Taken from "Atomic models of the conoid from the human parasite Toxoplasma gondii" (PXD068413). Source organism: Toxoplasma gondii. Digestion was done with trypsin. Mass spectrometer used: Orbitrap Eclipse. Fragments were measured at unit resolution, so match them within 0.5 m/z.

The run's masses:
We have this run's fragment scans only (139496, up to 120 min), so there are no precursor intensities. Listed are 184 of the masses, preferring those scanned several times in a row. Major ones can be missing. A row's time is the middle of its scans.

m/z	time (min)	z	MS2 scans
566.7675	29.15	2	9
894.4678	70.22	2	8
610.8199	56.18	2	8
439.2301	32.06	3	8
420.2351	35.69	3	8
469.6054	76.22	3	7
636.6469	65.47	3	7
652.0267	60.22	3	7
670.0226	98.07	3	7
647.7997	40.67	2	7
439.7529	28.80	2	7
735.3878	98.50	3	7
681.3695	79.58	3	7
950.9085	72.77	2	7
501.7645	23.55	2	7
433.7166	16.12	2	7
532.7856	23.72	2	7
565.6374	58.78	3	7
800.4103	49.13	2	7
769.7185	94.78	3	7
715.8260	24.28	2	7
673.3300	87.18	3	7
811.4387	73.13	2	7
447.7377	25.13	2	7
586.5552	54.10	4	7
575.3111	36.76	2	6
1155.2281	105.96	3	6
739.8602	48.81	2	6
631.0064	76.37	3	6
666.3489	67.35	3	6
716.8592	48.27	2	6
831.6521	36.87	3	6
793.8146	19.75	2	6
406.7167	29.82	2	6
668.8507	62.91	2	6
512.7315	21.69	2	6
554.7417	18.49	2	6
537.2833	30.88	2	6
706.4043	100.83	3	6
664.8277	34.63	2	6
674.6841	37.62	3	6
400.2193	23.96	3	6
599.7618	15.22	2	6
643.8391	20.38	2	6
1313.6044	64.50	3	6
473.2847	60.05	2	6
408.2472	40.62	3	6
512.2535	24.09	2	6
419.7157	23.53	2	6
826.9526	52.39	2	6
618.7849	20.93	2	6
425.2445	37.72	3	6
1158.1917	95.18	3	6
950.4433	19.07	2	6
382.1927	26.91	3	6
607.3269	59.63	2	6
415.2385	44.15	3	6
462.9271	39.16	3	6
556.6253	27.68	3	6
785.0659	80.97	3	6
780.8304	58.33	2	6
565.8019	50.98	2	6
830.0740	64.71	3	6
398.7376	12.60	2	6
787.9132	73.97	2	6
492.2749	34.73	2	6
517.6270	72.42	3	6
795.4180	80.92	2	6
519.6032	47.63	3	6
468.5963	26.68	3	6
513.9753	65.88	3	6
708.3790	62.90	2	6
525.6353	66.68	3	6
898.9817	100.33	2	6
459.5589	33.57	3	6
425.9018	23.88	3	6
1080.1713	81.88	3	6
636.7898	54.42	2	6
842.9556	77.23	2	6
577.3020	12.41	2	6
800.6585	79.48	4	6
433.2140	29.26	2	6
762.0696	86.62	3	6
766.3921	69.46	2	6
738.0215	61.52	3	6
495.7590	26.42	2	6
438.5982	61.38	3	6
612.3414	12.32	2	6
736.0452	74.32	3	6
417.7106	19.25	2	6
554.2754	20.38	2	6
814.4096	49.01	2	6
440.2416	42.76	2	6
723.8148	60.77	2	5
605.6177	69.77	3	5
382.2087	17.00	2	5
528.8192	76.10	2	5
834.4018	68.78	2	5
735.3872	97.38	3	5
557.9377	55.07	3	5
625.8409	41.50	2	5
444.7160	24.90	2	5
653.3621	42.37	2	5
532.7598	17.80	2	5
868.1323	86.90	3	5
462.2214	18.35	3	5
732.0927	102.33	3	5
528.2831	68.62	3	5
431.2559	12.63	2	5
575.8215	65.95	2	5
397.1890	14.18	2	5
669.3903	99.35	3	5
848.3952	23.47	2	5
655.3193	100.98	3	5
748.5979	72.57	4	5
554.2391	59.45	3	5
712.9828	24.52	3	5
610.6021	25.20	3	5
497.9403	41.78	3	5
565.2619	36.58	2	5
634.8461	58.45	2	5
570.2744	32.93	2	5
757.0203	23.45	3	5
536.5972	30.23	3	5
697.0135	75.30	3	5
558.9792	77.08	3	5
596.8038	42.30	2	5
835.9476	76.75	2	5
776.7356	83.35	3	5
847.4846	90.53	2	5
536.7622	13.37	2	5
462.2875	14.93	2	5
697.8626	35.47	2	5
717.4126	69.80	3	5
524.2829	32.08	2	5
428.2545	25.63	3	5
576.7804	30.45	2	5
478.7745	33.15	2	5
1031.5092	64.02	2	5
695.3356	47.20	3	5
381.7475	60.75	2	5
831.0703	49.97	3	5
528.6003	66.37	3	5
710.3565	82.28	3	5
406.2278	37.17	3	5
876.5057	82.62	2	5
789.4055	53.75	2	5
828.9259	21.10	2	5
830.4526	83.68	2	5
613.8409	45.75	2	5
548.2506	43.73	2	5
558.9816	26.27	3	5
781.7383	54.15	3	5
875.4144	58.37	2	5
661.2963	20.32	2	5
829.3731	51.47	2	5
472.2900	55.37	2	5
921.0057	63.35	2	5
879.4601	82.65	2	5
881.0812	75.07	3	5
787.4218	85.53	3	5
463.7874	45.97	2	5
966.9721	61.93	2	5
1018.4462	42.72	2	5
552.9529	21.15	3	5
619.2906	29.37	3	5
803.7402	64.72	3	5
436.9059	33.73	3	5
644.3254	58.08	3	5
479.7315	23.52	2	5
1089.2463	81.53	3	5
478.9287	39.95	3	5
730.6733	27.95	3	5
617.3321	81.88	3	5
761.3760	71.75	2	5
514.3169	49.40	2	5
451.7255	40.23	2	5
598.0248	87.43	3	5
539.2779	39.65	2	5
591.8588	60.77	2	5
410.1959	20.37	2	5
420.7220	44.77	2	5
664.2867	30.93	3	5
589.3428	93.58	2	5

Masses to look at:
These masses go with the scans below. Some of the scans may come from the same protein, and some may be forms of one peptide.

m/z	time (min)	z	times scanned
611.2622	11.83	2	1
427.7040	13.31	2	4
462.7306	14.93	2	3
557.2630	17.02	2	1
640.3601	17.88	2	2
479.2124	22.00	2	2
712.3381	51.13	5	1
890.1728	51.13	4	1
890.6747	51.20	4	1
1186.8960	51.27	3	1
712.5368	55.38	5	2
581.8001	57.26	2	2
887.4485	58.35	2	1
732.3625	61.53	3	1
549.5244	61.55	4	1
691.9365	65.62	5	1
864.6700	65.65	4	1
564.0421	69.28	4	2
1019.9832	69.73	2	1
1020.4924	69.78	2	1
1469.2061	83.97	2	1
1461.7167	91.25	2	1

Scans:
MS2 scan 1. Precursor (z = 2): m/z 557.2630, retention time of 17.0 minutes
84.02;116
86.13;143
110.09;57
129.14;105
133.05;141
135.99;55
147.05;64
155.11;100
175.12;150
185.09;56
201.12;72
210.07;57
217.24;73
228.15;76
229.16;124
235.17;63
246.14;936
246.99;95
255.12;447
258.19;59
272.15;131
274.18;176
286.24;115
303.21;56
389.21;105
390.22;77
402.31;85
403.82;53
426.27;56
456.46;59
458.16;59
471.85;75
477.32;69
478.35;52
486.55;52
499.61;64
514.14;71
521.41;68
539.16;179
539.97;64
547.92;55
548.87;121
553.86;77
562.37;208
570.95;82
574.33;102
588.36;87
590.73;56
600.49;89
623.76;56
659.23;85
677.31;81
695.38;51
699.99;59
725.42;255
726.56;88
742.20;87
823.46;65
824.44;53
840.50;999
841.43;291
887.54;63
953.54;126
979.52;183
Interpreted peaks: 175.12 -> y(1) +R, 303.21 -> y(2) +K, 402.31 -> y(3) +V, 562.37 -> y(4) +C[+57.0215], 725.42 -> y(5) +Y, 840.50 -> y(6) +D, 953.54 -> y(7) +I, 477.32 -> y(7)^2, 274.18 -> b(2) +C[+57.0215]I, 389.21 -> b(3) +D, 286.24 -> y(2)-NH3, 823.46 -> y(6)-NH3, 133.05 -> a(1), 246.14 -> a(2), 86.13 -> imm. L/I, 135.99 -> imm. Y, 726.56 -> y(5) isotope, 841.43 -> y(6) isotope
Best hit: C[+57.0215]IDYC[+57.0215]VKR - 99%
From: subtilisin (SUB1, Q95UQ2)

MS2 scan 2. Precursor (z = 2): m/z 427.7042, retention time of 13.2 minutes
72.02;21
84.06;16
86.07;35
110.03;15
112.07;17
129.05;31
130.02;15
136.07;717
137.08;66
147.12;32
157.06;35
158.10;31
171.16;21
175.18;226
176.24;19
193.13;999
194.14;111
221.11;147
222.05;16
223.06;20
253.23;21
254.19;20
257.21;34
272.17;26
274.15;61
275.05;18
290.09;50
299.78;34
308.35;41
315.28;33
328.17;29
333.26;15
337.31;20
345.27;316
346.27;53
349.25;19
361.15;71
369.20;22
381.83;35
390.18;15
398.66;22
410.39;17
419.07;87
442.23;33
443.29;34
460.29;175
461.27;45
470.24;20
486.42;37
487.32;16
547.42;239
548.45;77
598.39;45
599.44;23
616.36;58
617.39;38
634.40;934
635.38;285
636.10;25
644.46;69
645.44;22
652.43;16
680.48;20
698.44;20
Interpreted peaks: 175.18 -> y(1) +R, 345.27 -> y(3) +AV, 460.29 -> y(4) +D, 547.42 -> y(5) +S, 634.40 -> y(6) +S, 221.11 -> b(2) +GY, 257.21 -> y(2)-NH3, 442.23 -> y(4)-H2O, 443.29 -> y(4)-NH3, 616.36 -> y(6)-H2O, 290.09 -> b(3)-H2O, 193.13 -> a(2), 419.07 -> p-H2O^2, 136.07 -> imm. Y, 461.27 -> y(4) isotope, 548.45 -> y(5) isotope, 635.38 -> y(6) isotope
Best hit: GYSSDAVR - 99%
From: subtilisin (SUB1, Q95UQ2)

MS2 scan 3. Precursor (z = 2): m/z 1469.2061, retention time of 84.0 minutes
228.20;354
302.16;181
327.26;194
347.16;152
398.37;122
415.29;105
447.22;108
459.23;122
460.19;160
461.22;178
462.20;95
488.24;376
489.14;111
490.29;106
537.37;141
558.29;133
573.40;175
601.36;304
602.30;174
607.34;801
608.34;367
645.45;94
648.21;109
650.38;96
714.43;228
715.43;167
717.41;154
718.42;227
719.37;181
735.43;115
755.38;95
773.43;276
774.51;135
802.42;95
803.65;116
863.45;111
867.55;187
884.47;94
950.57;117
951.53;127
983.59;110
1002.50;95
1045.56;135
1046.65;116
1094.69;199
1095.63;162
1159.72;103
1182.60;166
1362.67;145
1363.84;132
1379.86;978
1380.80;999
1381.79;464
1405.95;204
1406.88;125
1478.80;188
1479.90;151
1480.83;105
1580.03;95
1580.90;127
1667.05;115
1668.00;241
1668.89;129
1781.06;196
Interpreted peaks: 347.16 -> y(3) +AEK, 607.34 -> y(5) +PY, 735.43 -> y(6) +Q, 863.45 -> y(7) +Q, 950.57 -> y(8) +S, 1094.69 -> y(10) +GS, 1379.86 -> y(13) +PTS, 1478.80 -> y(14) +V, 228.20 -> b(2) +VQ, 327.26 -> b(3) +V, 398.37 -> b(4) +A, 558.29 -> b(5) +C[+57.0215], 1045.56 -> b(9), 717.41 -> y(6)-H2O, 718.42 -> y(6)-NH3, 1362.67 -> y(13)-NH3, 608.34 -> y(5) isotope, 1095.63 -> y(10) isotope, 1363.84 -> y(13)-NH3 isotope, 1380.80 -> y(13) isotope, 1479.90 -> y(14) isotope
Best hit: VQVAC[+57.0215]PGM[+15.9949]WILSTVPTSGSSQQPYAEK - 99%
From: subtilisin (SUB1, Q95UQ2)

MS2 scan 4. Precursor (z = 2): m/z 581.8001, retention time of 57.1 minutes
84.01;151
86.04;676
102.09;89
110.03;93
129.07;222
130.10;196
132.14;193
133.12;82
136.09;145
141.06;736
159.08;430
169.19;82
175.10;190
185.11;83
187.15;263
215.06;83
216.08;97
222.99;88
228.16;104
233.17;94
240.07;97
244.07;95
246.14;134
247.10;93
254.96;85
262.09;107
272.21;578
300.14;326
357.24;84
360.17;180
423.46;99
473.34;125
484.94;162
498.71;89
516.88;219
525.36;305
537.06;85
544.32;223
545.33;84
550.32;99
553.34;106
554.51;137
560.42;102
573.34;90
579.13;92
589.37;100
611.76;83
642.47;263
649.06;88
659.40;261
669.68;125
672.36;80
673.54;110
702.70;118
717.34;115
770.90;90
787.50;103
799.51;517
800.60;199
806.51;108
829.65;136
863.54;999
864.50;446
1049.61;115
Interpreted peaks: 246.14 -> y(2) +VK, 360.17 -> y(3) +N, 473.34 -> y(4) +L, 544.32 -> y(5) +A, 659.40 -> y(6) +D, 806.51 -> y(7) +M[+15.9949], 863.54 -> y(8) +G, 1049.61 -> y(9) +W, 525.36 -> y(9)^2, 300.14 -> b(2) +LW, 357.24 -> b(3) +G, 129.07 -> y(1)-H2O, 228.16 -> y(2)-H2O, 672.36 -> b(6)-H2O, 272.21 -> a(2), 159.08 -> imm. W, 545.33 -> y(5) isotope, 864.50 -> y(8) isotope
Best hit: LWGM[+15.9949]DALNVK - 99%
From: subtilisin (SUB1, Q95UQ2)

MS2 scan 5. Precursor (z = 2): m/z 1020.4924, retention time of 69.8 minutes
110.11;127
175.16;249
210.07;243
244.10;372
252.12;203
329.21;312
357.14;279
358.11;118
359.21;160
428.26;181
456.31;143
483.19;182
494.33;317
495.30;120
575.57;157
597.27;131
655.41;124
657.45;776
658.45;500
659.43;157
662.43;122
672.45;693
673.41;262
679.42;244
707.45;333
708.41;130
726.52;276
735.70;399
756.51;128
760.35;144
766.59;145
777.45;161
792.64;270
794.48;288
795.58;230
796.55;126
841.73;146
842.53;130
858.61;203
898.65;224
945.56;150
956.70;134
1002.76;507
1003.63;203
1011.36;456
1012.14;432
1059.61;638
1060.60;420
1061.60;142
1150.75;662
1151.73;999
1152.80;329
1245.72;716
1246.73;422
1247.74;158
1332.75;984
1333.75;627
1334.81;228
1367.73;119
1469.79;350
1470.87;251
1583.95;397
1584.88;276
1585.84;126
Interpreted peaks: 175.16 -> y(1) +R, 359.21 -> y(3) +AL, 575.57 -> y(5) +SE, 672.45 -> y(6) +P, 858.61 -> y(7) +W, 945.56 -> y(8) +S, 1002.76 -> y(9) +G, 1059.61 -> y(10) +G, 1245.72 -> y(11) +W, 1332.75 -> y(12) +S, 1469.79 -> y(13) +H, 735.70 -> y(13)^2, 1583.95 -> y(14) +N, 792.64 -> y(14)^2, 898.65 -> y(16)^2 +IV, 244.10 -> b(3) +GAD, 357.14 -> b(4) +I, 456.31 -> b(5) +V, 707.45 -> b(7) +NH, 794.48 -> b(8) +S, 1367.73 -> b(13), 655.41 -> y(6)-NH3, 726.52 -> y(13)-H2O^2, 777.45 -> b(8)-NH3, 428.26 -> a(5), 679.42 -> a(7), 1011.36 -> p-H2O^2, 110.11 -> imm. H, 673.41 -> y(6) isotope, 708.41 -> b(7) isotope, 1003.63 -> y(9) isotope, 1060.60 -> y(10) isotope, 1246.73 -> y(11) isotope, 1333.75 -> y(12) isotope, 1470.87 -> y(13) isotope, 1584.88 -> y(14) isotope
Best hit: GADIVNHSWGGSWPSEALR picked at isotope +1 - 99%
From: subtilisin (SUB1, Q95UQ2)

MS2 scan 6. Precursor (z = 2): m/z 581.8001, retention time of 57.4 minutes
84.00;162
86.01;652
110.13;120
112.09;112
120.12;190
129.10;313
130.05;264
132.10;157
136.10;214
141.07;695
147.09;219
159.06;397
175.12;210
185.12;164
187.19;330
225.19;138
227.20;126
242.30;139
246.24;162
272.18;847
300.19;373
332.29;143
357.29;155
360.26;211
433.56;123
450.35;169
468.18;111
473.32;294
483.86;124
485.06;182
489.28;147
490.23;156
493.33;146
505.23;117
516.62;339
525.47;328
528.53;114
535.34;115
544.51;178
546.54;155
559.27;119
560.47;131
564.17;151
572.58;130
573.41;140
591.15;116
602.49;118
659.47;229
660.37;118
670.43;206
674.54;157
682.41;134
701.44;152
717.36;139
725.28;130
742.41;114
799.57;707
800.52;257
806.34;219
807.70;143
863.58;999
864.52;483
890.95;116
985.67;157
Same precursor as scan 4 and at about the same time. The peaks in common include that scan's y(2), y(3), y(4), y(5), y(6), y(7), y(8) and y(9)^2.
Interpreted peaks: 147.09 -> y(1) +K, 246.24 -> y(2) +V, 360.26 -> y(3) +N, 473.32 -> y(4) +L, 544.51 -> y(5) +A, 659.47 -> y(6) +D, 806.34 -> y(7) +M[+15.9949], 863.58 -> y(8) +G, 525.47 -> y(9)^2 +W, 300.19 -> b(2) +LW, 357.29 -> b(3) +G, 129.10 -> y(1)-H2O, 272.18 -> a(2), 159.06 -> imm. W, 660.37 -> y(6) isotope, 864.52 -> y(8) isotope
Best hit: LWGM[+15.9949]DALNVK - 99%
From: subtilisin (SUB1, Q95UQ2)

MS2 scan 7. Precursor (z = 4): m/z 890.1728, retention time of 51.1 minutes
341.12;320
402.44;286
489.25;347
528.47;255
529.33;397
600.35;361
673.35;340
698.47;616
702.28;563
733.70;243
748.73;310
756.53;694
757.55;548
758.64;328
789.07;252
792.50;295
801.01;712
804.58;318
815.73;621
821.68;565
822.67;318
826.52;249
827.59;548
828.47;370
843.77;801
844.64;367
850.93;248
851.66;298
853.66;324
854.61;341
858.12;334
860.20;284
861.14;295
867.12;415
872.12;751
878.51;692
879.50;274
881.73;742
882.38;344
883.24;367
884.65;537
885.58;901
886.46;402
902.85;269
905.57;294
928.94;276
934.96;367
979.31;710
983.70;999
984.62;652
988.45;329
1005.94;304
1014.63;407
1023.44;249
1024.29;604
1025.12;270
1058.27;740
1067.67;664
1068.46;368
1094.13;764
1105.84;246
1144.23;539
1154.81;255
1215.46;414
Interpreted peaks: 529.33 -> y(4), 600.35 -> y(5) +A, 756.53 -> y(7) +GV, 827.59 -> y(8) +A, 983.70 -> y(10) +GV, 988.45 -> y(21)^2, 1023.44 -> y(22)^2 +A, 860.20 -> y(27)^3, 1105.84 -> y(34)^3, 792.50 -> b(15)^2, 934.96 -> y(29)^3 or b(29)^3, 828.47 -> y(8) isotope, 984.62 -> y(10) isotope
Best hit: ENDPADDHSHGTHVAGTIGAHGNNGIGVAGVAWAPR - 90%
From: subtilisin (SUB1, Q95UQ2)

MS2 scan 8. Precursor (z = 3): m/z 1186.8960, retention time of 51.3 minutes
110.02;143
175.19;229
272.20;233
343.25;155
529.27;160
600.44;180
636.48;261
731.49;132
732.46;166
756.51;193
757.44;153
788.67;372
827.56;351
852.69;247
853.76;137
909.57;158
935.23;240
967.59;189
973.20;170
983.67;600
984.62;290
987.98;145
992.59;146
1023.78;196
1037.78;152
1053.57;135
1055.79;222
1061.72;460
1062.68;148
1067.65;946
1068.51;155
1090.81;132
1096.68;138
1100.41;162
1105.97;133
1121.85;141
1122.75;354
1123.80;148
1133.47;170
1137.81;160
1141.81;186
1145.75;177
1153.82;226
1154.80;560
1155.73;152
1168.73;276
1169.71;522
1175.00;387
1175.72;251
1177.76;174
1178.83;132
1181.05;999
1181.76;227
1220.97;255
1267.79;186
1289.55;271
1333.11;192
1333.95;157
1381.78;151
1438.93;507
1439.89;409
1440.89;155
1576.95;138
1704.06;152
Interpreted peaks: 175.19 -> y(1) +R, 272.20 -> y(2) +P, 343.25 -> y(3) +A, 529.27 -> y(4) +W, 600.44 -> y(5) +A, 756.51 -> y(7) +GV, 827.56 -> y(8) +A, 983.67 -> y(10) +GV, 1096.68 -> y(11) +I, 1153.82 -> y(12) +G, 1267.79 -> y(13) +N, 1381.78 -> y(14) +N, 1438.93 -> y(15) +G, 788.67 -> y(16)^2 +H, 1704.06 -> y(18) +GA, 852.69 -> y(18)^2, 987.98 -> y(21)^2 +GTI, 1023.78 -> y(22)^2 +A, 1141.81 -> y(24)^2 +HV, 1220.97 -> y(26)^2 +GT, 1289.55 -> y(27)^2 +H, 1333.11 -> y(28)^2 +S, 973.20 -> y(30)^3 +DH, 1067.65 -> y(33)^3 +PAD, 1105.97 -> y(34)^3 +D, 1175.72 -> b(11), 1181.05 -> p-H2O^3, 110.02 -> imm. H, 984.62 -> y(10) isotope, 1439.89 -> y(15) isotope
Best hit: ENDPADDHSHGTHVAGTIGAHGNNGIGVAGVAWAPR picked at isotope +1 - 98%
From: subtilisin (SUB1, Q95UQ2)

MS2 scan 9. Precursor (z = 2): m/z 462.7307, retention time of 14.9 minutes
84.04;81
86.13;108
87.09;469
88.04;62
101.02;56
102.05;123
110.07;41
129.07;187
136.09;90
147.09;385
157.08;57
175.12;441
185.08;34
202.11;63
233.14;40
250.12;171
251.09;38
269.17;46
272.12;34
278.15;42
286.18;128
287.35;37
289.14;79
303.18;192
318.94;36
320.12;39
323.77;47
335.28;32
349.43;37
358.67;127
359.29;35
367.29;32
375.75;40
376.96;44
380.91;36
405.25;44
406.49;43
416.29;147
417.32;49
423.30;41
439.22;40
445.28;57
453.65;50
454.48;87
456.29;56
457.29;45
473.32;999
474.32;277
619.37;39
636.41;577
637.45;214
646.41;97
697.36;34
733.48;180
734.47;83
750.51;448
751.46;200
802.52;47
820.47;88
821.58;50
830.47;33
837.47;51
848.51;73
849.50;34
Interpreted peaks: 303.18 -> y(2) +QR, 416.29 -> y(3) +I, 473.32 -> y(4) +G, 636.41 -> y(5) +Y, 750.51 -> y(6) +N, 837.47 -> y(7) +S, 289.14 -> b(3) +SSN, 286.18 -> y(2)-NH3, 456.29 -> y(4)-NH3, 619.37 -> y(5)-NH3, 820.47 -> y(7)-NH3, 272.12 -> b(3)-NH3, 147.09 -> a(2), 175.12 -> y(1) or b(2), 733.48 -> y(6)-NH3 or b(7)-NH3, 86.13 -> imm. L/I, 136.09 -> imm. Y, 417.32 -> y(3) isotope, 474.32 -> y(4) isotope, 637.45 -> y(5) isotope, 751.46 -> y(6) isotope, 821.58 -> y(7)-NH3 isotope
Best hit: SSNYGIQR - 99%
From: subtilisin (SUB1, Q95UQ2)

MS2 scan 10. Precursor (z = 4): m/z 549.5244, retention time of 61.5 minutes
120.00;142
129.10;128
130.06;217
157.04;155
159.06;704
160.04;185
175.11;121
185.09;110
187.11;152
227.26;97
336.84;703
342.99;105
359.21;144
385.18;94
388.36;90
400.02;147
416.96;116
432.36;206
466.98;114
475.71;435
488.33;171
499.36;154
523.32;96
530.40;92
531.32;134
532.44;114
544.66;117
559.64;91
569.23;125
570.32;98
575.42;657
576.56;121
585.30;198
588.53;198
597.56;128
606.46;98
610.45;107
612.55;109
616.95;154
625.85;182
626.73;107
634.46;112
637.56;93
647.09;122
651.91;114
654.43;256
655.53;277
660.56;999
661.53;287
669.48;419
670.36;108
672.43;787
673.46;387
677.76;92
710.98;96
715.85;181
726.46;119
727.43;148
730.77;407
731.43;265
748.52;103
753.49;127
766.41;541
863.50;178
Interpreted peaks: 175.11 -> y(1) +R, 359.21 -> y(3) +AL, 488.33 -> y(4) +E, 575.42 -> y(5) +S, 672.43 -> y(6) +P, 336.84 -> y(6)^2, 530.40 -> y(10)^2, 726.46 -> b(7), 863.50 -> b(8) +H, 432.36 -> b(8)^2, 475.71 -> b(9)^2 +S, 597.56 -> b(11)^2 +WG, 625.85 -> b(12)^2 +G, 669.48 -> b(13)^2 +S, 654.43 -> y(6)-H2O, 660.56 -> b(13)-H2O^2, 129.10 -> a(1), 159.06 -> imm. W, 576.56 -> y(5) isotope, 673.46 -> y(6) isotope
Best hit: RGADIVNHSWGGSWPSEALR - 99%
From: subtilisin (SUB1, Q95UQ2)

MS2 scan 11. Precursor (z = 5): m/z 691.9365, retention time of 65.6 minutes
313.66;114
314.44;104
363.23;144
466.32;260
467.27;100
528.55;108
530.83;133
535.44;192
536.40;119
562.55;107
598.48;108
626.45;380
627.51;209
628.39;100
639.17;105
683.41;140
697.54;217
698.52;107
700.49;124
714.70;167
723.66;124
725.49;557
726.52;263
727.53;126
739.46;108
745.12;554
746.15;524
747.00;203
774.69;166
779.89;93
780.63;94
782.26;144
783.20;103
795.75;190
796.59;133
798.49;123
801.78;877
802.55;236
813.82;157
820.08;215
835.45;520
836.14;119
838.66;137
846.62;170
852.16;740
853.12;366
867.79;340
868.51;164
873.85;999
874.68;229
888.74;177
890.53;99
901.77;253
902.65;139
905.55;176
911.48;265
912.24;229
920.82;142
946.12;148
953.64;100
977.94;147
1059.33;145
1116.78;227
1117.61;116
Interpreted peaks: 852.16 -> y(14)^2, 920.82 -> y(15)^2 +H, 1059.33 -> y(17)^2 +YN, 1116.78 -> y(18)^2 +D, 745.12 -> y(18)^3, 801.78 -> y(20)^3 +GI, 835.45 -> y(21)^3 +T, 873.85 -> y(22)^3 +D, 466.32 -> b(4), 626.45 -> b(5) +C[+57.0215], 725.49 -> b(6) +V, 363.23 -> b(6)^2, 838.66 -> b(7) +L, 953.64 -> b(8) +D, 911.48 -> y(23)^3 or y(15)-H2O^2, 467.27 -> b(4) isotope, 726.52 -> b(6) isotope
Best hit: RPLVC[+57.0215]VLDTGIDYNHPDLRDNM[+15.9949]EVNQAER - 99%
From: subtilisin (SUB1, Q95UQ2)

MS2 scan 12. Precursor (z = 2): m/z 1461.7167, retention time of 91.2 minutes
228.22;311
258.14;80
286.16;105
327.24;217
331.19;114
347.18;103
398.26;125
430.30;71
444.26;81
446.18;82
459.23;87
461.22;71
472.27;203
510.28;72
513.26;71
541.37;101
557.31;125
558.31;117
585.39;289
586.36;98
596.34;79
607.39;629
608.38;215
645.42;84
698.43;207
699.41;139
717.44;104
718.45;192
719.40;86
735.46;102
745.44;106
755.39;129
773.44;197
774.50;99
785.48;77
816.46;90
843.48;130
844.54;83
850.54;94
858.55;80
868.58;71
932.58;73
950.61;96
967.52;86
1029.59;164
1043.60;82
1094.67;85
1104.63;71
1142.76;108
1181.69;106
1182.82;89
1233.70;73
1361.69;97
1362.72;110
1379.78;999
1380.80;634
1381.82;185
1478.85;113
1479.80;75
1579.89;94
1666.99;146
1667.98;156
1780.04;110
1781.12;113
Interpreted peaks: 347.18 -> y(3) +AEK, 510.28 -> y(4) +Y, 607.39 -> y(5) +P, 735.46 -> y(6) +Q, 950.61 -> y(8) +SQ, 1094.67 -> y(10) +GS, 1181.69 -> y(11) +S, 1379.78 -> y(13) +PT, 1478.85 -> y(14) +V, 1579.89 -> y(15) +T, 1666.99 -> y(16) +S, 1780.04 -> y(17) +L, 228.22 -> b(2) +VQ, 327.24 -> b(3) +V, 398.26 -> b(4) +A, 558.31 -> b(5) +C[+57.0215], 843.48 -> b(8) +PGM, 1029.59 -> b(9) +W, 1142.76 -> b(10) +I, 258.14 -> y(2)-H2O, 717.44 -> y(6)-H2O, 718.45 -> y(6)-NH3, 932.58 -> y(8)-H2O, 1361.69 -> y(13)-H2O, 1362.72 -> y(13)-NH3, 541.37 -> b(5)-NH3, 608.38 -> y(5) isotope, 719.40 -> y(6)-NH3 isotope, 844.54 -> b(8) isotope, 1380.80 -> y(13) isotope, 1479.80 -> y(14) isotope, 1667.98 -> y(16) isotope, 1781.12 -> y(17) isotope
Best hit: VQVAC[+57.0215]PGMWILSTVPTSGSSQQPYAEK picked at isotope +1 - 99%
From: subtilisin (SUB1, Q95UQ2)

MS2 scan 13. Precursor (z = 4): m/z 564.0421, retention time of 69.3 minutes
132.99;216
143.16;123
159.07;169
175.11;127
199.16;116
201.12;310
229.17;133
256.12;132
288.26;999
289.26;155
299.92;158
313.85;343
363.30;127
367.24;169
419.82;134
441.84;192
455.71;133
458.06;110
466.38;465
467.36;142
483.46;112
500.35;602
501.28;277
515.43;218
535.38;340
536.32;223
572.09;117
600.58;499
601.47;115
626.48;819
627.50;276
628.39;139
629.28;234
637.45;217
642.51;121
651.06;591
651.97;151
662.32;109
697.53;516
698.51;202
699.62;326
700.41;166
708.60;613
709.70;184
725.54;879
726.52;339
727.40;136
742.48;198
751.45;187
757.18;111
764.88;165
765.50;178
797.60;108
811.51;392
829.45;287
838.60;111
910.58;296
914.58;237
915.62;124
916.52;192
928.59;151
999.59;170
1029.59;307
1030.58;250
Relative to scan 11, the neutral mass is about 1202.51 Da lighter. Recurring here: that scan's b(4), b(5), b(6), b(6)^2 and b(7). Moved by the same mass, divided by the ion's charge: scan 11's y(17)^2 to 458.06 (y(7)^2 here), y(18)^2 to 515.43 (y(8)^2 here).
Interpreted peaks: 175.11 -> y(1) +R, 288.26 -> y(2) +L, 500.35 -> y(4) +PD, 637.45 -> y(5) +H, 751.45 -> y(6) +N, 914.58 -> y(7) +Y, 458.06 -> y(7)^2, 1029.59 -> y(8) +D, 515.43 -> y(8)^2, 572.09 -> y(9)^2 +I, 600.58 -> y(10)^2 +G, 651.06 -> y(11)^2 +T, 708.60 -> y(12)^2 +D, 764.88 -> y(13)^2 +L, 466.38 -> b(4), 626.48 -> b(5) +C[+57.0215], 313.85 -> b(5)^2, 725.54 -> b(6) +V, 363.30 -> b(6)^2, 838.60 -> b(7) +L, 419.82 -> b(7)^2, 697.53 -> a(6), 467.36 -> b(4) isotope, 627.50 -> b(5) isotope, 726.52 -> b(6) isotope, 915.62 -> y(7) isotope, 1030.58 -> y(8) isotope
Best hit: RPLVC[+57.0215]VLDTGIDYNHPDLR - 99%
From: subtilisin (SUB1, Q95UQ2)

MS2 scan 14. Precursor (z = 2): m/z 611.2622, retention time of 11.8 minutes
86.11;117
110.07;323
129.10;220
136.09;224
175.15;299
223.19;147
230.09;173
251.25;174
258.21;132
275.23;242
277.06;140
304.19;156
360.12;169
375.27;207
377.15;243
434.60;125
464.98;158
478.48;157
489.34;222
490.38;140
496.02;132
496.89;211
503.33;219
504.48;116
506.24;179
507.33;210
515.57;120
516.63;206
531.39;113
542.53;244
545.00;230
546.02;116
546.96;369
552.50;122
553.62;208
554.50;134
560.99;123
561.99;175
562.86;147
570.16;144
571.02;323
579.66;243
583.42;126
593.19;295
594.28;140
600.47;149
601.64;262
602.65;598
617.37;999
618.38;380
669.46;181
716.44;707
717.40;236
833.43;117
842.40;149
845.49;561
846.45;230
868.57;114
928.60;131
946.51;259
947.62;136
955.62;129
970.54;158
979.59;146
Interpreted peaks: 175.15 -> y(1) +R, 304.19 -> y(2) +E, 375.27 -> y(3) +A, 503.33 -> y(4) +Q, 617.37 -> y(5) +N, 716.44 -> y(6) +V, 845.49 -> y(7) +E, 496.89 -> y(8)^2 +M[+15.9949], 230.09 -> b(2) +DN, 377.15 -> b(3) +M[+15.9949], 506.24 -> b(4) +E, 360.12 -> b(3)-NH3, 602.65 -> p-H2O^2, 618.38 -> y(5) isotope, 717.40 -> y(6) isotope, 846.45 -> y(7) isotope
Best hit: DNM[+15.9949]EVNQAER - 99%
From: subtilisin (SUB1, Q95UQ2)

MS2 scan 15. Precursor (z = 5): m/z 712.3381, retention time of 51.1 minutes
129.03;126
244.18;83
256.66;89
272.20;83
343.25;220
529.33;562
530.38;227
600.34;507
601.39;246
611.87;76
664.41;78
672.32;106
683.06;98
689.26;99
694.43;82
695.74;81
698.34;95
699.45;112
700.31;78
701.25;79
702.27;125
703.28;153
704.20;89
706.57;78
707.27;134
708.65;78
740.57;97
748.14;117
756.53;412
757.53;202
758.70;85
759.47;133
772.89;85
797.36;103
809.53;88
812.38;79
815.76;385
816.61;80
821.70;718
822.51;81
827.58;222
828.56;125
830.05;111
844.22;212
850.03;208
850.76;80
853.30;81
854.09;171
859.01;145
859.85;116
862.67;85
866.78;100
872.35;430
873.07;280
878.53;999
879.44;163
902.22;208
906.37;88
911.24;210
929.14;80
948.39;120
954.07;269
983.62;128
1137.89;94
The same neutral mass as scan 7, at another charge and at about the same time. Recurring here: scan 7's y(4), y(5), y(7), y(8) and y(10).
Interpreted peaks: 272.20 -> y(2) +PR, 343.25 -> y(3) +A, 529.33 -> y(4) +W, 600.34 -> y(5) +A, 699.45 -> y(6) +V, 756.53 -> y(7) +G, 827.58 -> y(8) +A, 983.62 -> y(10) +GV, 244.18 -> b(2) +EN, 821.70 -> b(25)^3, 878.53 -> b(27)^3 +IG, 809.53 -> y(8)-H2O, 530.38 -> y(4) isotope, 601.39 -> y(5) isotope, 757.53 -> y(7) isotope, 828.56 -> y(8) isotope
Best hit: ENDPADDHSHGTHVAGTIGAHGNNGIGVAGVAWAPR - 90%
From: subtilisin (SUB1, Q95UQ2)

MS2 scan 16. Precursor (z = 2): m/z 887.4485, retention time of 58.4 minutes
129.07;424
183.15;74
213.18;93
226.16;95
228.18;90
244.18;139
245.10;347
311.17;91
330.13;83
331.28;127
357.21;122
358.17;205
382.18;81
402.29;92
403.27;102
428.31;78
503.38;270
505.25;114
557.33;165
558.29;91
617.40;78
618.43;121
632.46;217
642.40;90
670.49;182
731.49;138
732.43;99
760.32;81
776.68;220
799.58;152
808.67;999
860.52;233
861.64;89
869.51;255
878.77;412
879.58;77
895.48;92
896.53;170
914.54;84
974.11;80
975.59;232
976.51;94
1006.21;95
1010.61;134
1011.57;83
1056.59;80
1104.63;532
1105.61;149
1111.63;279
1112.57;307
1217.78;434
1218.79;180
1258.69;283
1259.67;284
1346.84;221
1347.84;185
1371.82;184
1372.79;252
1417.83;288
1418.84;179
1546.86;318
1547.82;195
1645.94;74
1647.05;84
Interpreted peaks: 402.29 -> y(3) +LNR, 503.38 -> y(4) +T, 632.46 -> y(5) +E, 731.49 -> y(6) +V, 860.52 -> y(7) +E, 975.59 -> y(8) +D, 1104.63 -> y(9) +E, 1217.78 -> y(10) +I, 1346.84 -> y(11) +E, 1417.83 -> y(12) +A, 1546.86 -> y(13) +E, 1645.94 -> y(14) +V, 228.18 -> b(2) +KV, 357.21 -> b(3) +E, 428.31 -> b(4) +A, 557.33 -> b(5) +E, 670.49 -> b(6) +I, 799.58 -> b(7) +E, 914.54 -> b(8) +D, 1372.79 -> b(12), 896.53 -> b(8)-H2O, 642.40 -> a(6), 878.77 -> p-H2O^2, 861.64 -> y(7) isotope, 976.51 -> y(8) isotope, 1105.61 -> y(9) isotope, 1218.79 -> y(10) isotope, 1347.84 -> y(11) isotope, 1418.84 -> y(12) isotope, 1547.82 -> y(13) isotope, 1647.05 -> y(14) isotope
Best hit: KVEAEIEDEVETLNR - 99%
From: subtilisin (SUB1, Q95UQ2)

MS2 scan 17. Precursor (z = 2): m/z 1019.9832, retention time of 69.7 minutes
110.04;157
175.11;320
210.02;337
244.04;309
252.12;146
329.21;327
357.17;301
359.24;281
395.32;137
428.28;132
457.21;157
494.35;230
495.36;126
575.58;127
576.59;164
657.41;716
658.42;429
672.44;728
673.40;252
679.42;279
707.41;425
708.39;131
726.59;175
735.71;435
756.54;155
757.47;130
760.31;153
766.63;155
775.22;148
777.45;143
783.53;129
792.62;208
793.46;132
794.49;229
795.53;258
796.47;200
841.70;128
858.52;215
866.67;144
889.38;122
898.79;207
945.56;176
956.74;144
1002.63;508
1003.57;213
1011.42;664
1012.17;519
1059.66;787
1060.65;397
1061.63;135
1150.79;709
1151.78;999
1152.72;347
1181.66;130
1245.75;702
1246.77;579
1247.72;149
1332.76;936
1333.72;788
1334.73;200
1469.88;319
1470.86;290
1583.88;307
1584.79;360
Against scan 10, the neutral mass is about 156.12 Da lighter. Recurring here: scan 10's y(1), y(3), y(5) and y(6). Shifted by that mass: scan 10's b(8) to 707.41 (b(7) here).
Interpreted peaks: 175.11 -> y(1) +R, 359.24 -> y(3) +AL, 575.58 -> y(5) +SE, 672.44 -> y(6) +P, 858.52 -> y(7) +W, 945.56 -> y(8) +S, 1002.63 -> y(9) +G, 1059.66 -> y(10) +G, 1245.75 -> y(11) +W, 1332.76 -> y(12) +S, 1469.88 -> y(13) +H, 735.71 -> y(13)^2, 1583.88 -> y(14) +N, 792.62 -> y(14)^2, 898.79 -> y(16)^2 +IV, 357.17 -> b(4), 707.41 -> b(7) +VNH, 794.49 -> b(8) +S, 1181.66 -> b(12), 726.59 -> y(13)-H2O^2, 783.53 -> y(14)-H2O^2, 777.45 -> b(8)-NH3, 428.28 -> a(5), 679.42 -> a(7), 1011.42 -> p-H2O^2, 110.04 -> imm. H, 673.40 -> y(6) isotope, 708.39 -> b(7) isotope, 1003.57 -> y(9) isotope, 1060.65 -> y(10) isotope, 1246.77 -> y(11) isotope, 1333.72 -> y(12) isotope, 1470.86 -> y(13) isotope, 1584.79 -> y(14) isotope
Best hit: GADIVNHSWGGSWPSEALR - 90%
From: subtilisin (SUB1, Q95UQ2)

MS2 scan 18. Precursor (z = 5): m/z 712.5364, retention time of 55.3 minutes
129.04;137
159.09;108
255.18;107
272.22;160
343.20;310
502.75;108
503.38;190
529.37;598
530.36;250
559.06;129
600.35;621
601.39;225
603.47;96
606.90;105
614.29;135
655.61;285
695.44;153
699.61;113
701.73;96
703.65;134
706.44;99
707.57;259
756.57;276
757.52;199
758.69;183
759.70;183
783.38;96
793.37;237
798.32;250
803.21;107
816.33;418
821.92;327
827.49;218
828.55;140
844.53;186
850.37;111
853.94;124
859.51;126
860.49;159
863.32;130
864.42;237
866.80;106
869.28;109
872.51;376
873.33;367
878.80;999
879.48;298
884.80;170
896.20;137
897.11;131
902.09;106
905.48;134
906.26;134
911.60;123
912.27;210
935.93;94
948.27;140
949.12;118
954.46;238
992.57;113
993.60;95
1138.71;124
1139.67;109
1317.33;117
Interpreted peaks: 272.22 -> y(2) +PR, 343.20 -> y(3) +A, 529.37 -> y(4) +W, 600.35 -> y(5) +A, 756.57 -> y(7) +GV, 827.49 -> y(8) +A, 992.57 -> b(20)^2, 1317.33 -> b(27)^2, 878.80 -> b(27)^3, 255.18 -> y(2)-NH3, 954.46 -> b(30)^3 or a(9), 159.09 -> imm. W, 530.36 -> y(4) isotope, 601.39 -> y(5) isotope, 828.55 -> y(8) isotope
Best hit: EN[+0.9840]DPADDHSHGTHVAGTIGAHGNNGIGVAGVAWAPR - 40% / ENDPADDHSHGTHVAGTIGAHGNN[+0.9840]GIGVAGVAWAPR - 35% / ENDPADDHSHGTHVAGTIGAHGN[+0.9840]NGIGVAGVAWAPR - 5%
From: subtilisin (SUB1, Q95UQ2), if the peptide is right

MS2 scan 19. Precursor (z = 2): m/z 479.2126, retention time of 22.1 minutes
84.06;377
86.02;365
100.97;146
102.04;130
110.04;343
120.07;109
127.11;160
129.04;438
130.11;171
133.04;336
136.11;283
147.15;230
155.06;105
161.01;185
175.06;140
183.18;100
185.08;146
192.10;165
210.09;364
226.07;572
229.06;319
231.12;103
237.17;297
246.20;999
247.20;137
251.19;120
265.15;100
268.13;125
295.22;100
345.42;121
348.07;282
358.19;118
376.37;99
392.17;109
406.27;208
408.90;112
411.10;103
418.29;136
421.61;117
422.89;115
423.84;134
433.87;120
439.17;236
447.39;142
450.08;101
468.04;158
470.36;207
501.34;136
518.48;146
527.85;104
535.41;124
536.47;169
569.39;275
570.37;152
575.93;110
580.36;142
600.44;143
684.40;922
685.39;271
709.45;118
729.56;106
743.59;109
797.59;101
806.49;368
Against scan 1, the neutral mass is about 156.10 Da lighter. Moved by the same mass: that scan's y(2) to 147.15 (y(1) here), y(4) to 406.27 (y(3) here), y(5) to 569.39 (y(4) here), y(6) to 684.40 (y(5) here).
Interpreted peaks: 147.15 -> y(1) +K, 406.27 -> y(3) +C[+57.0215]V, 569.39 -> y(4) +Y, 684.40 -> y(5) +D, 133.04 -> a(1), 246.20 -> y(2) or a(2), 470.36 -> p-H2O^2, 86.02 -> imm. L/I, 136.11 -> imm. Y, 685.39 -> y(5) isotope
Best hit: C[+57.0215]IDYC[+57.0215]VK - 99%
From: subtilisin (SUB1, Q95UQ2)

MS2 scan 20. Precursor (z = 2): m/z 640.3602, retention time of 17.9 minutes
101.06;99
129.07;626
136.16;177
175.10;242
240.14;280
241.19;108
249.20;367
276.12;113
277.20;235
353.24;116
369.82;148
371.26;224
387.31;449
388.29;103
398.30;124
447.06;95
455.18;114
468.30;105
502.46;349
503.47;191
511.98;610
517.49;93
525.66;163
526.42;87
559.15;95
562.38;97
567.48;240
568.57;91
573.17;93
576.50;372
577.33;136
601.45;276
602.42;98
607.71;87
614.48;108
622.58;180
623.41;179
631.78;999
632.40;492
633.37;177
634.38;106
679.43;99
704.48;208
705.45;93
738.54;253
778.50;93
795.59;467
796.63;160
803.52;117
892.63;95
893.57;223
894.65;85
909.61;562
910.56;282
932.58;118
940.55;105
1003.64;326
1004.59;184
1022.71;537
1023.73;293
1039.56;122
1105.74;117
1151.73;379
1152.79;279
Interpreted peaks: 175.10 -> y(1) +R, 387.31 -> y(3) +VL, 502.46 -> y(4) +D, 601.45 -> y(5) +V, 738.54 -> y(6) +H, 369.82 -> y(6)^2, 795.59 -> y(7) +G, 398.30 -> y(7)^2, 909.61 -> y(8) +N, 1022.71 -> y(9) +L, 511.98 -> y(9)^2, 1151.73 -> y(10) +E, 576.50 -> y(10)^2, 371.26 -> b(3) +KEL, 679.43 -> b(6) +NGH, 778.50 -> b(7) +V, 893.57 -> b(8) +D, 1105.74 -> b(10) +VL, 240.14 -> b(2)-H2O, 353.24 -> b(3)-H2O, 468.30 -> b(4)-NH3, 631.78 -> p-H2O^2, 388.29 -> y(3) isotope, 602.42 -> y(5) isotope, 796.63 -> y(7) isotope, 894.65 -> b(8) isotope, 910.56 -> y(8) isotope, 1023.73 -> y(9) isotope, 1152.79 -> y(10) isotope
Best hit: KELNGHVDVLR - 99%
From: subtilisin (SUB1, Q95UQ2)

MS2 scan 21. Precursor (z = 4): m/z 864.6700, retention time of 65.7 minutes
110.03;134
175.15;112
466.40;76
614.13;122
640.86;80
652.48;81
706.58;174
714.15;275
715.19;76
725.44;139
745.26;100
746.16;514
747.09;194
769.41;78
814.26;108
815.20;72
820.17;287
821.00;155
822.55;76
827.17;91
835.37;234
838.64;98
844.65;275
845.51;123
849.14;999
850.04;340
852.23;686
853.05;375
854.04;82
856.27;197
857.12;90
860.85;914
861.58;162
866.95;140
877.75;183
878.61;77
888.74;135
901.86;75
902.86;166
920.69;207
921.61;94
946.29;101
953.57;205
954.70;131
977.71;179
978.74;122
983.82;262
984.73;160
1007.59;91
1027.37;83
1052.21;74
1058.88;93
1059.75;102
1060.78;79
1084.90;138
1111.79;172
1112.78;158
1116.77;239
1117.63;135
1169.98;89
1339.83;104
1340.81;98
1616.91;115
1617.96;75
The same neutral mass as scan 11, in a different charge state and at about the same time. Recurring here: scan 11's b(6), b(7), b(8), y(14)^2, y(15)^2, y(17)^2, y(18)^2 and y(21)^3.
Interpreted peaks: 175.15 -> y(1) +R, 852.23 -> y(14)^2, 920.69 -> y(15)^2 +H, 614.13 -> y(15)^3, 977.71 -> y(16)^2 +N, 1058.88 -> y(17)^2 +Y, 706.58 -> y(17)^3, 1116.77 -> y(18)^2 +D, 835.37 -> y(21)^3 +TGI, 466.40 -> b(4), 725.44 -> b(6) +C[+57.0215]V, 838.64 -> b(7) +L, 953.57 -> b(8) +D, 1111.79 -> b(10) +TG, 1339.83 -> b(12) +ID, 1616.91 -> b(14) +YN, 877.75 -> b(15)^2 +H, 983.82 -> b(17)^2 +PD, 746.16 -> b(19)^3 or y(12)^2, 110.03 -> imm. H, 954.70 -> b(8) isotope, 1340.81 -> b(12) isotope, 1617.96 -> b(14) isotope
Best hit: RPLVC[+57.0215]VLDTGIDYNHPDLRDNM[+15.9949]EVNQAER - 99%
From: subtilisin (SUB1, Q95UQ2)

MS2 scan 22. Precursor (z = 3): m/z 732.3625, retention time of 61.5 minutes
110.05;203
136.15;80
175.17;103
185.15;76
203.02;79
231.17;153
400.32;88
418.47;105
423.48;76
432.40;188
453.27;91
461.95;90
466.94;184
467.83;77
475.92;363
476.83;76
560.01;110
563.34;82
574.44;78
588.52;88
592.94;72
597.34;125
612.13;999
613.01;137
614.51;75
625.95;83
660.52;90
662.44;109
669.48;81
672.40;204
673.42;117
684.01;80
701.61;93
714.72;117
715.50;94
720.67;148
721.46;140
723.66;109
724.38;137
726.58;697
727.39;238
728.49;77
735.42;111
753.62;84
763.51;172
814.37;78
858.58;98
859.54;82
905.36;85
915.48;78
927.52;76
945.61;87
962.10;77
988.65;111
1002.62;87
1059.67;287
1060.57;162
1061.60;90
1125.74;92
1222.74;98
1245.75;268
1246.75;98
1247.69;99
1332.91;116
The same neutral mass as scan 10, at another charge and at about the same time. The peaks in common include scan 10's b(8)^2, b(9)^2, b(11)^2, b(12)^2, b(13)^2, y(1) and y(6).
Interpreted peaks: 175.17 -> y(1) +R, 672.40 -> y(6), 858.58 -> y(7) +W, 945.61 -> y(8) +S, 1002.62 -> y(9) +G, 1059.67 -> y(10) +G, 1245.75 -> y(11) +W, 1332.91 -> y(12) +S, 735.42 -> y(13)^2 +H, 400.32 -> b(4), 612.13 -> b(6) +IV, 432.40 -> b(8)^2 +NH, 475.92 -> b(9)^2 +S, 597.34 -> b(11)^2 +WG, 625.95 -> b(12)^2 +G, 669.48 -> b(13)^2 +S, 927.52 -> y(8)-H2O, 614.51 -> y(11)-H2O^2, 560.01 -> b(10)-H2O^2, 588.52 -> b(11)-H2O^2, 660.52 -> b(13)-H2O^2, 753.62 -> b(14)-H2O^2, 110.05 -> imm. H, 613.01 -> b(6) isotope, 673.42 -> y(6) isotope, 1060.57 -> y(10) isotope, 1246.75 -> y(11) isotope
Best hit: RGADIVNHSWGGSWPSEALR - 99%
From: subtilisin (SUB1, Q95UQ2)

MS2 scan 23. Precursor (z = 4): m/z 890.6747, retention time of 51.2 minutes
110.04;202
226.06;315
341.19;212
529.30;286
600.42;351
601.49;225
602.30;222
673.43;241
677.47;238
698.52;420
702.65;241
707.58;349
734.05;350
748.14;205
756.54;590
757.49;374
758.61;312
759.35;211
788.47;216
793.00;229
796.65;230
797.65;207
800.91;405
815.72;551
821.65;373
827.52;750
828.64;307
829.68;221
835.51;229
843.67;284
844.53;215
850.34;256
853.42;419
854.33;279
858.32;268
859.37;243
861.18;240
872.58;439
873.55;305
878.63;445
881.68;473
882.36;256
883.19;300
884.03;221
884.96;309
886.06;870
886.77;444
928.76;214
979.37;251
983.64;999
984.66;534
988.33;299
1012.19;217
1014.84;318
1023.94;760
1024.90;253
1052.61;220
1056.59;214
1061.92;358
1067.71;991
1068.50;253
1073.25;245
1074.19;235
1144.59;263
Interpreted peaks: 529.30 -> y(4), 600.42 -> y(5) +A, 756.54 -> y(7) +GV, 827.52 -> y(8) +A, 983.64 -> y(10) +GV, 788.47 -> y(16)^2, 988.33 -> y(21)^2, 1023.94 -> y(22)^2 +A, 1073.25 -> y(23)^2 +V, 341.19 -> b(3)-H2O, 707.58 -> b(13)^2 or b(21)^3, 886.06 -> p-H2O^4, 110.04 -> imm. H, 757.49 -> y(7) isotope, 828.64 -> y(8) isotope, 984.66 -> y(10) isotope
Best hit: ENDPADDHSHGTHVAGTIGAHGNNGIGVAGVAWAPR picked at isotope +2 - 80% / ENDPADDHSHGTHVAGTIGAHGNN[+0.9840]GIGVAGVAWAPR picked at isotope +1 - 5%
From: subtilisin (SUB1, Q95UQ2)

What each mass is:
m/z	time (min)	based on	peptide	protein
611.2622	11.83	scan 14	DNM[+15.9949]EVNQAER	SUB1
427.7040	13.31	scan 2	GYSSDAVR	SUB1
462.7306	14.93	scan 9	SSNYGIQR	SUB1
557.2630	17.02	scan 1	C[+57.0215]IDYC[+57.0215]VKR	SUB1
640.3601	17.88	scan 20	KELNGHVDVLR	SUB1
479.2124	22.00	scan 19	C[+57.0215]IDYC[+57.0215]VK	SUB1
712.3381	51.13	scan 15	ENDPADDHSHGTHVAGTIGAHGNNGIGVAGVAWAPR	SUB1
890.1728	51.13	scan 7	ENDPADDHSHGTHVAGTIGAHGNNGIGVAGVAWAPR	SUB1
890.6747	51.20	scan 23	ENDPADDHSHGTHVAGTIGAHGNNGIGVAGVAWAPR picked at isotope +2 (uncertain)	SUB1
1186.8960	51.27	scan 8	ENDPADDHSHGTHVAGTIGAHGNNGIGVAGVAWAPR picked at isotope +1	SUB1
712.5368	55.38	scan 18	EN[+0.9840]DPADDHSHGTHVAGTIGAHGNNGIGVAGVAWAPR (only a guess)	SUB1, if the peptide is right
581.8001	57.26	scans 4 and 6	LWGM[+15.9949]DALNVK	SUB1
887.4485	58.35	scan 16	KVEAEIEDEVETLNR	SUB1
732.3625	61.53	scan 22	RGADIVNHSWGGSWPSEALR	SUB1
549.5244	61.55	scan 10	RGADIVNHSWGGSWPSEALR	SUB1
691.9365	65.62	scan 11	RPLVC[+57.0215]VLDTGIDYNHPDLRDNM[+15.9949]EVNQAER	SUB1
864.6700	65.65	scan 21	RPLVC[+57.0215]VLDTGIDYNHPDLRDNM[+15.9949]EVNQAER	SUB1
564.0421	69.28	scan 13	RPLVC[+57.0215]VLDTGIDYNHPDLR	SUB1
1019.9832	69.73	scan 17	GADIVNHSWGGSWPSEALR	SUB1
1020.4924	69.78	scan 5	GADIVNHSWGGSWPSEALR picked at isotope +1	SUB1
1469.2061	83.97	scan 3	VQVAC[+57.0215]PGM[+15.9949]WILSTVPTSGSSQQPYAEK	SUB1
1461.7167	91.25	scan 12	VQVAC[+57.0215]PGMWILSTVPTSGSSQQPYAEK picked at isotope +1	SUB1

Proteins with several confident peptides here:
- Scans 1, 2, 3, 4, 5, 6, 7, 8, 9, 10, 11, 12, 13, 14, 15, 16, 17, 19, 20, 21, 22 and 23: 14 peptides of subtilisin (SUB1, Q95UQ2). These scans cover residues 60-74, 160-170, 226-235, 252-280, 306-341, 354-388 and 452-486 of its 795 residues. Scan 18 may belong here too.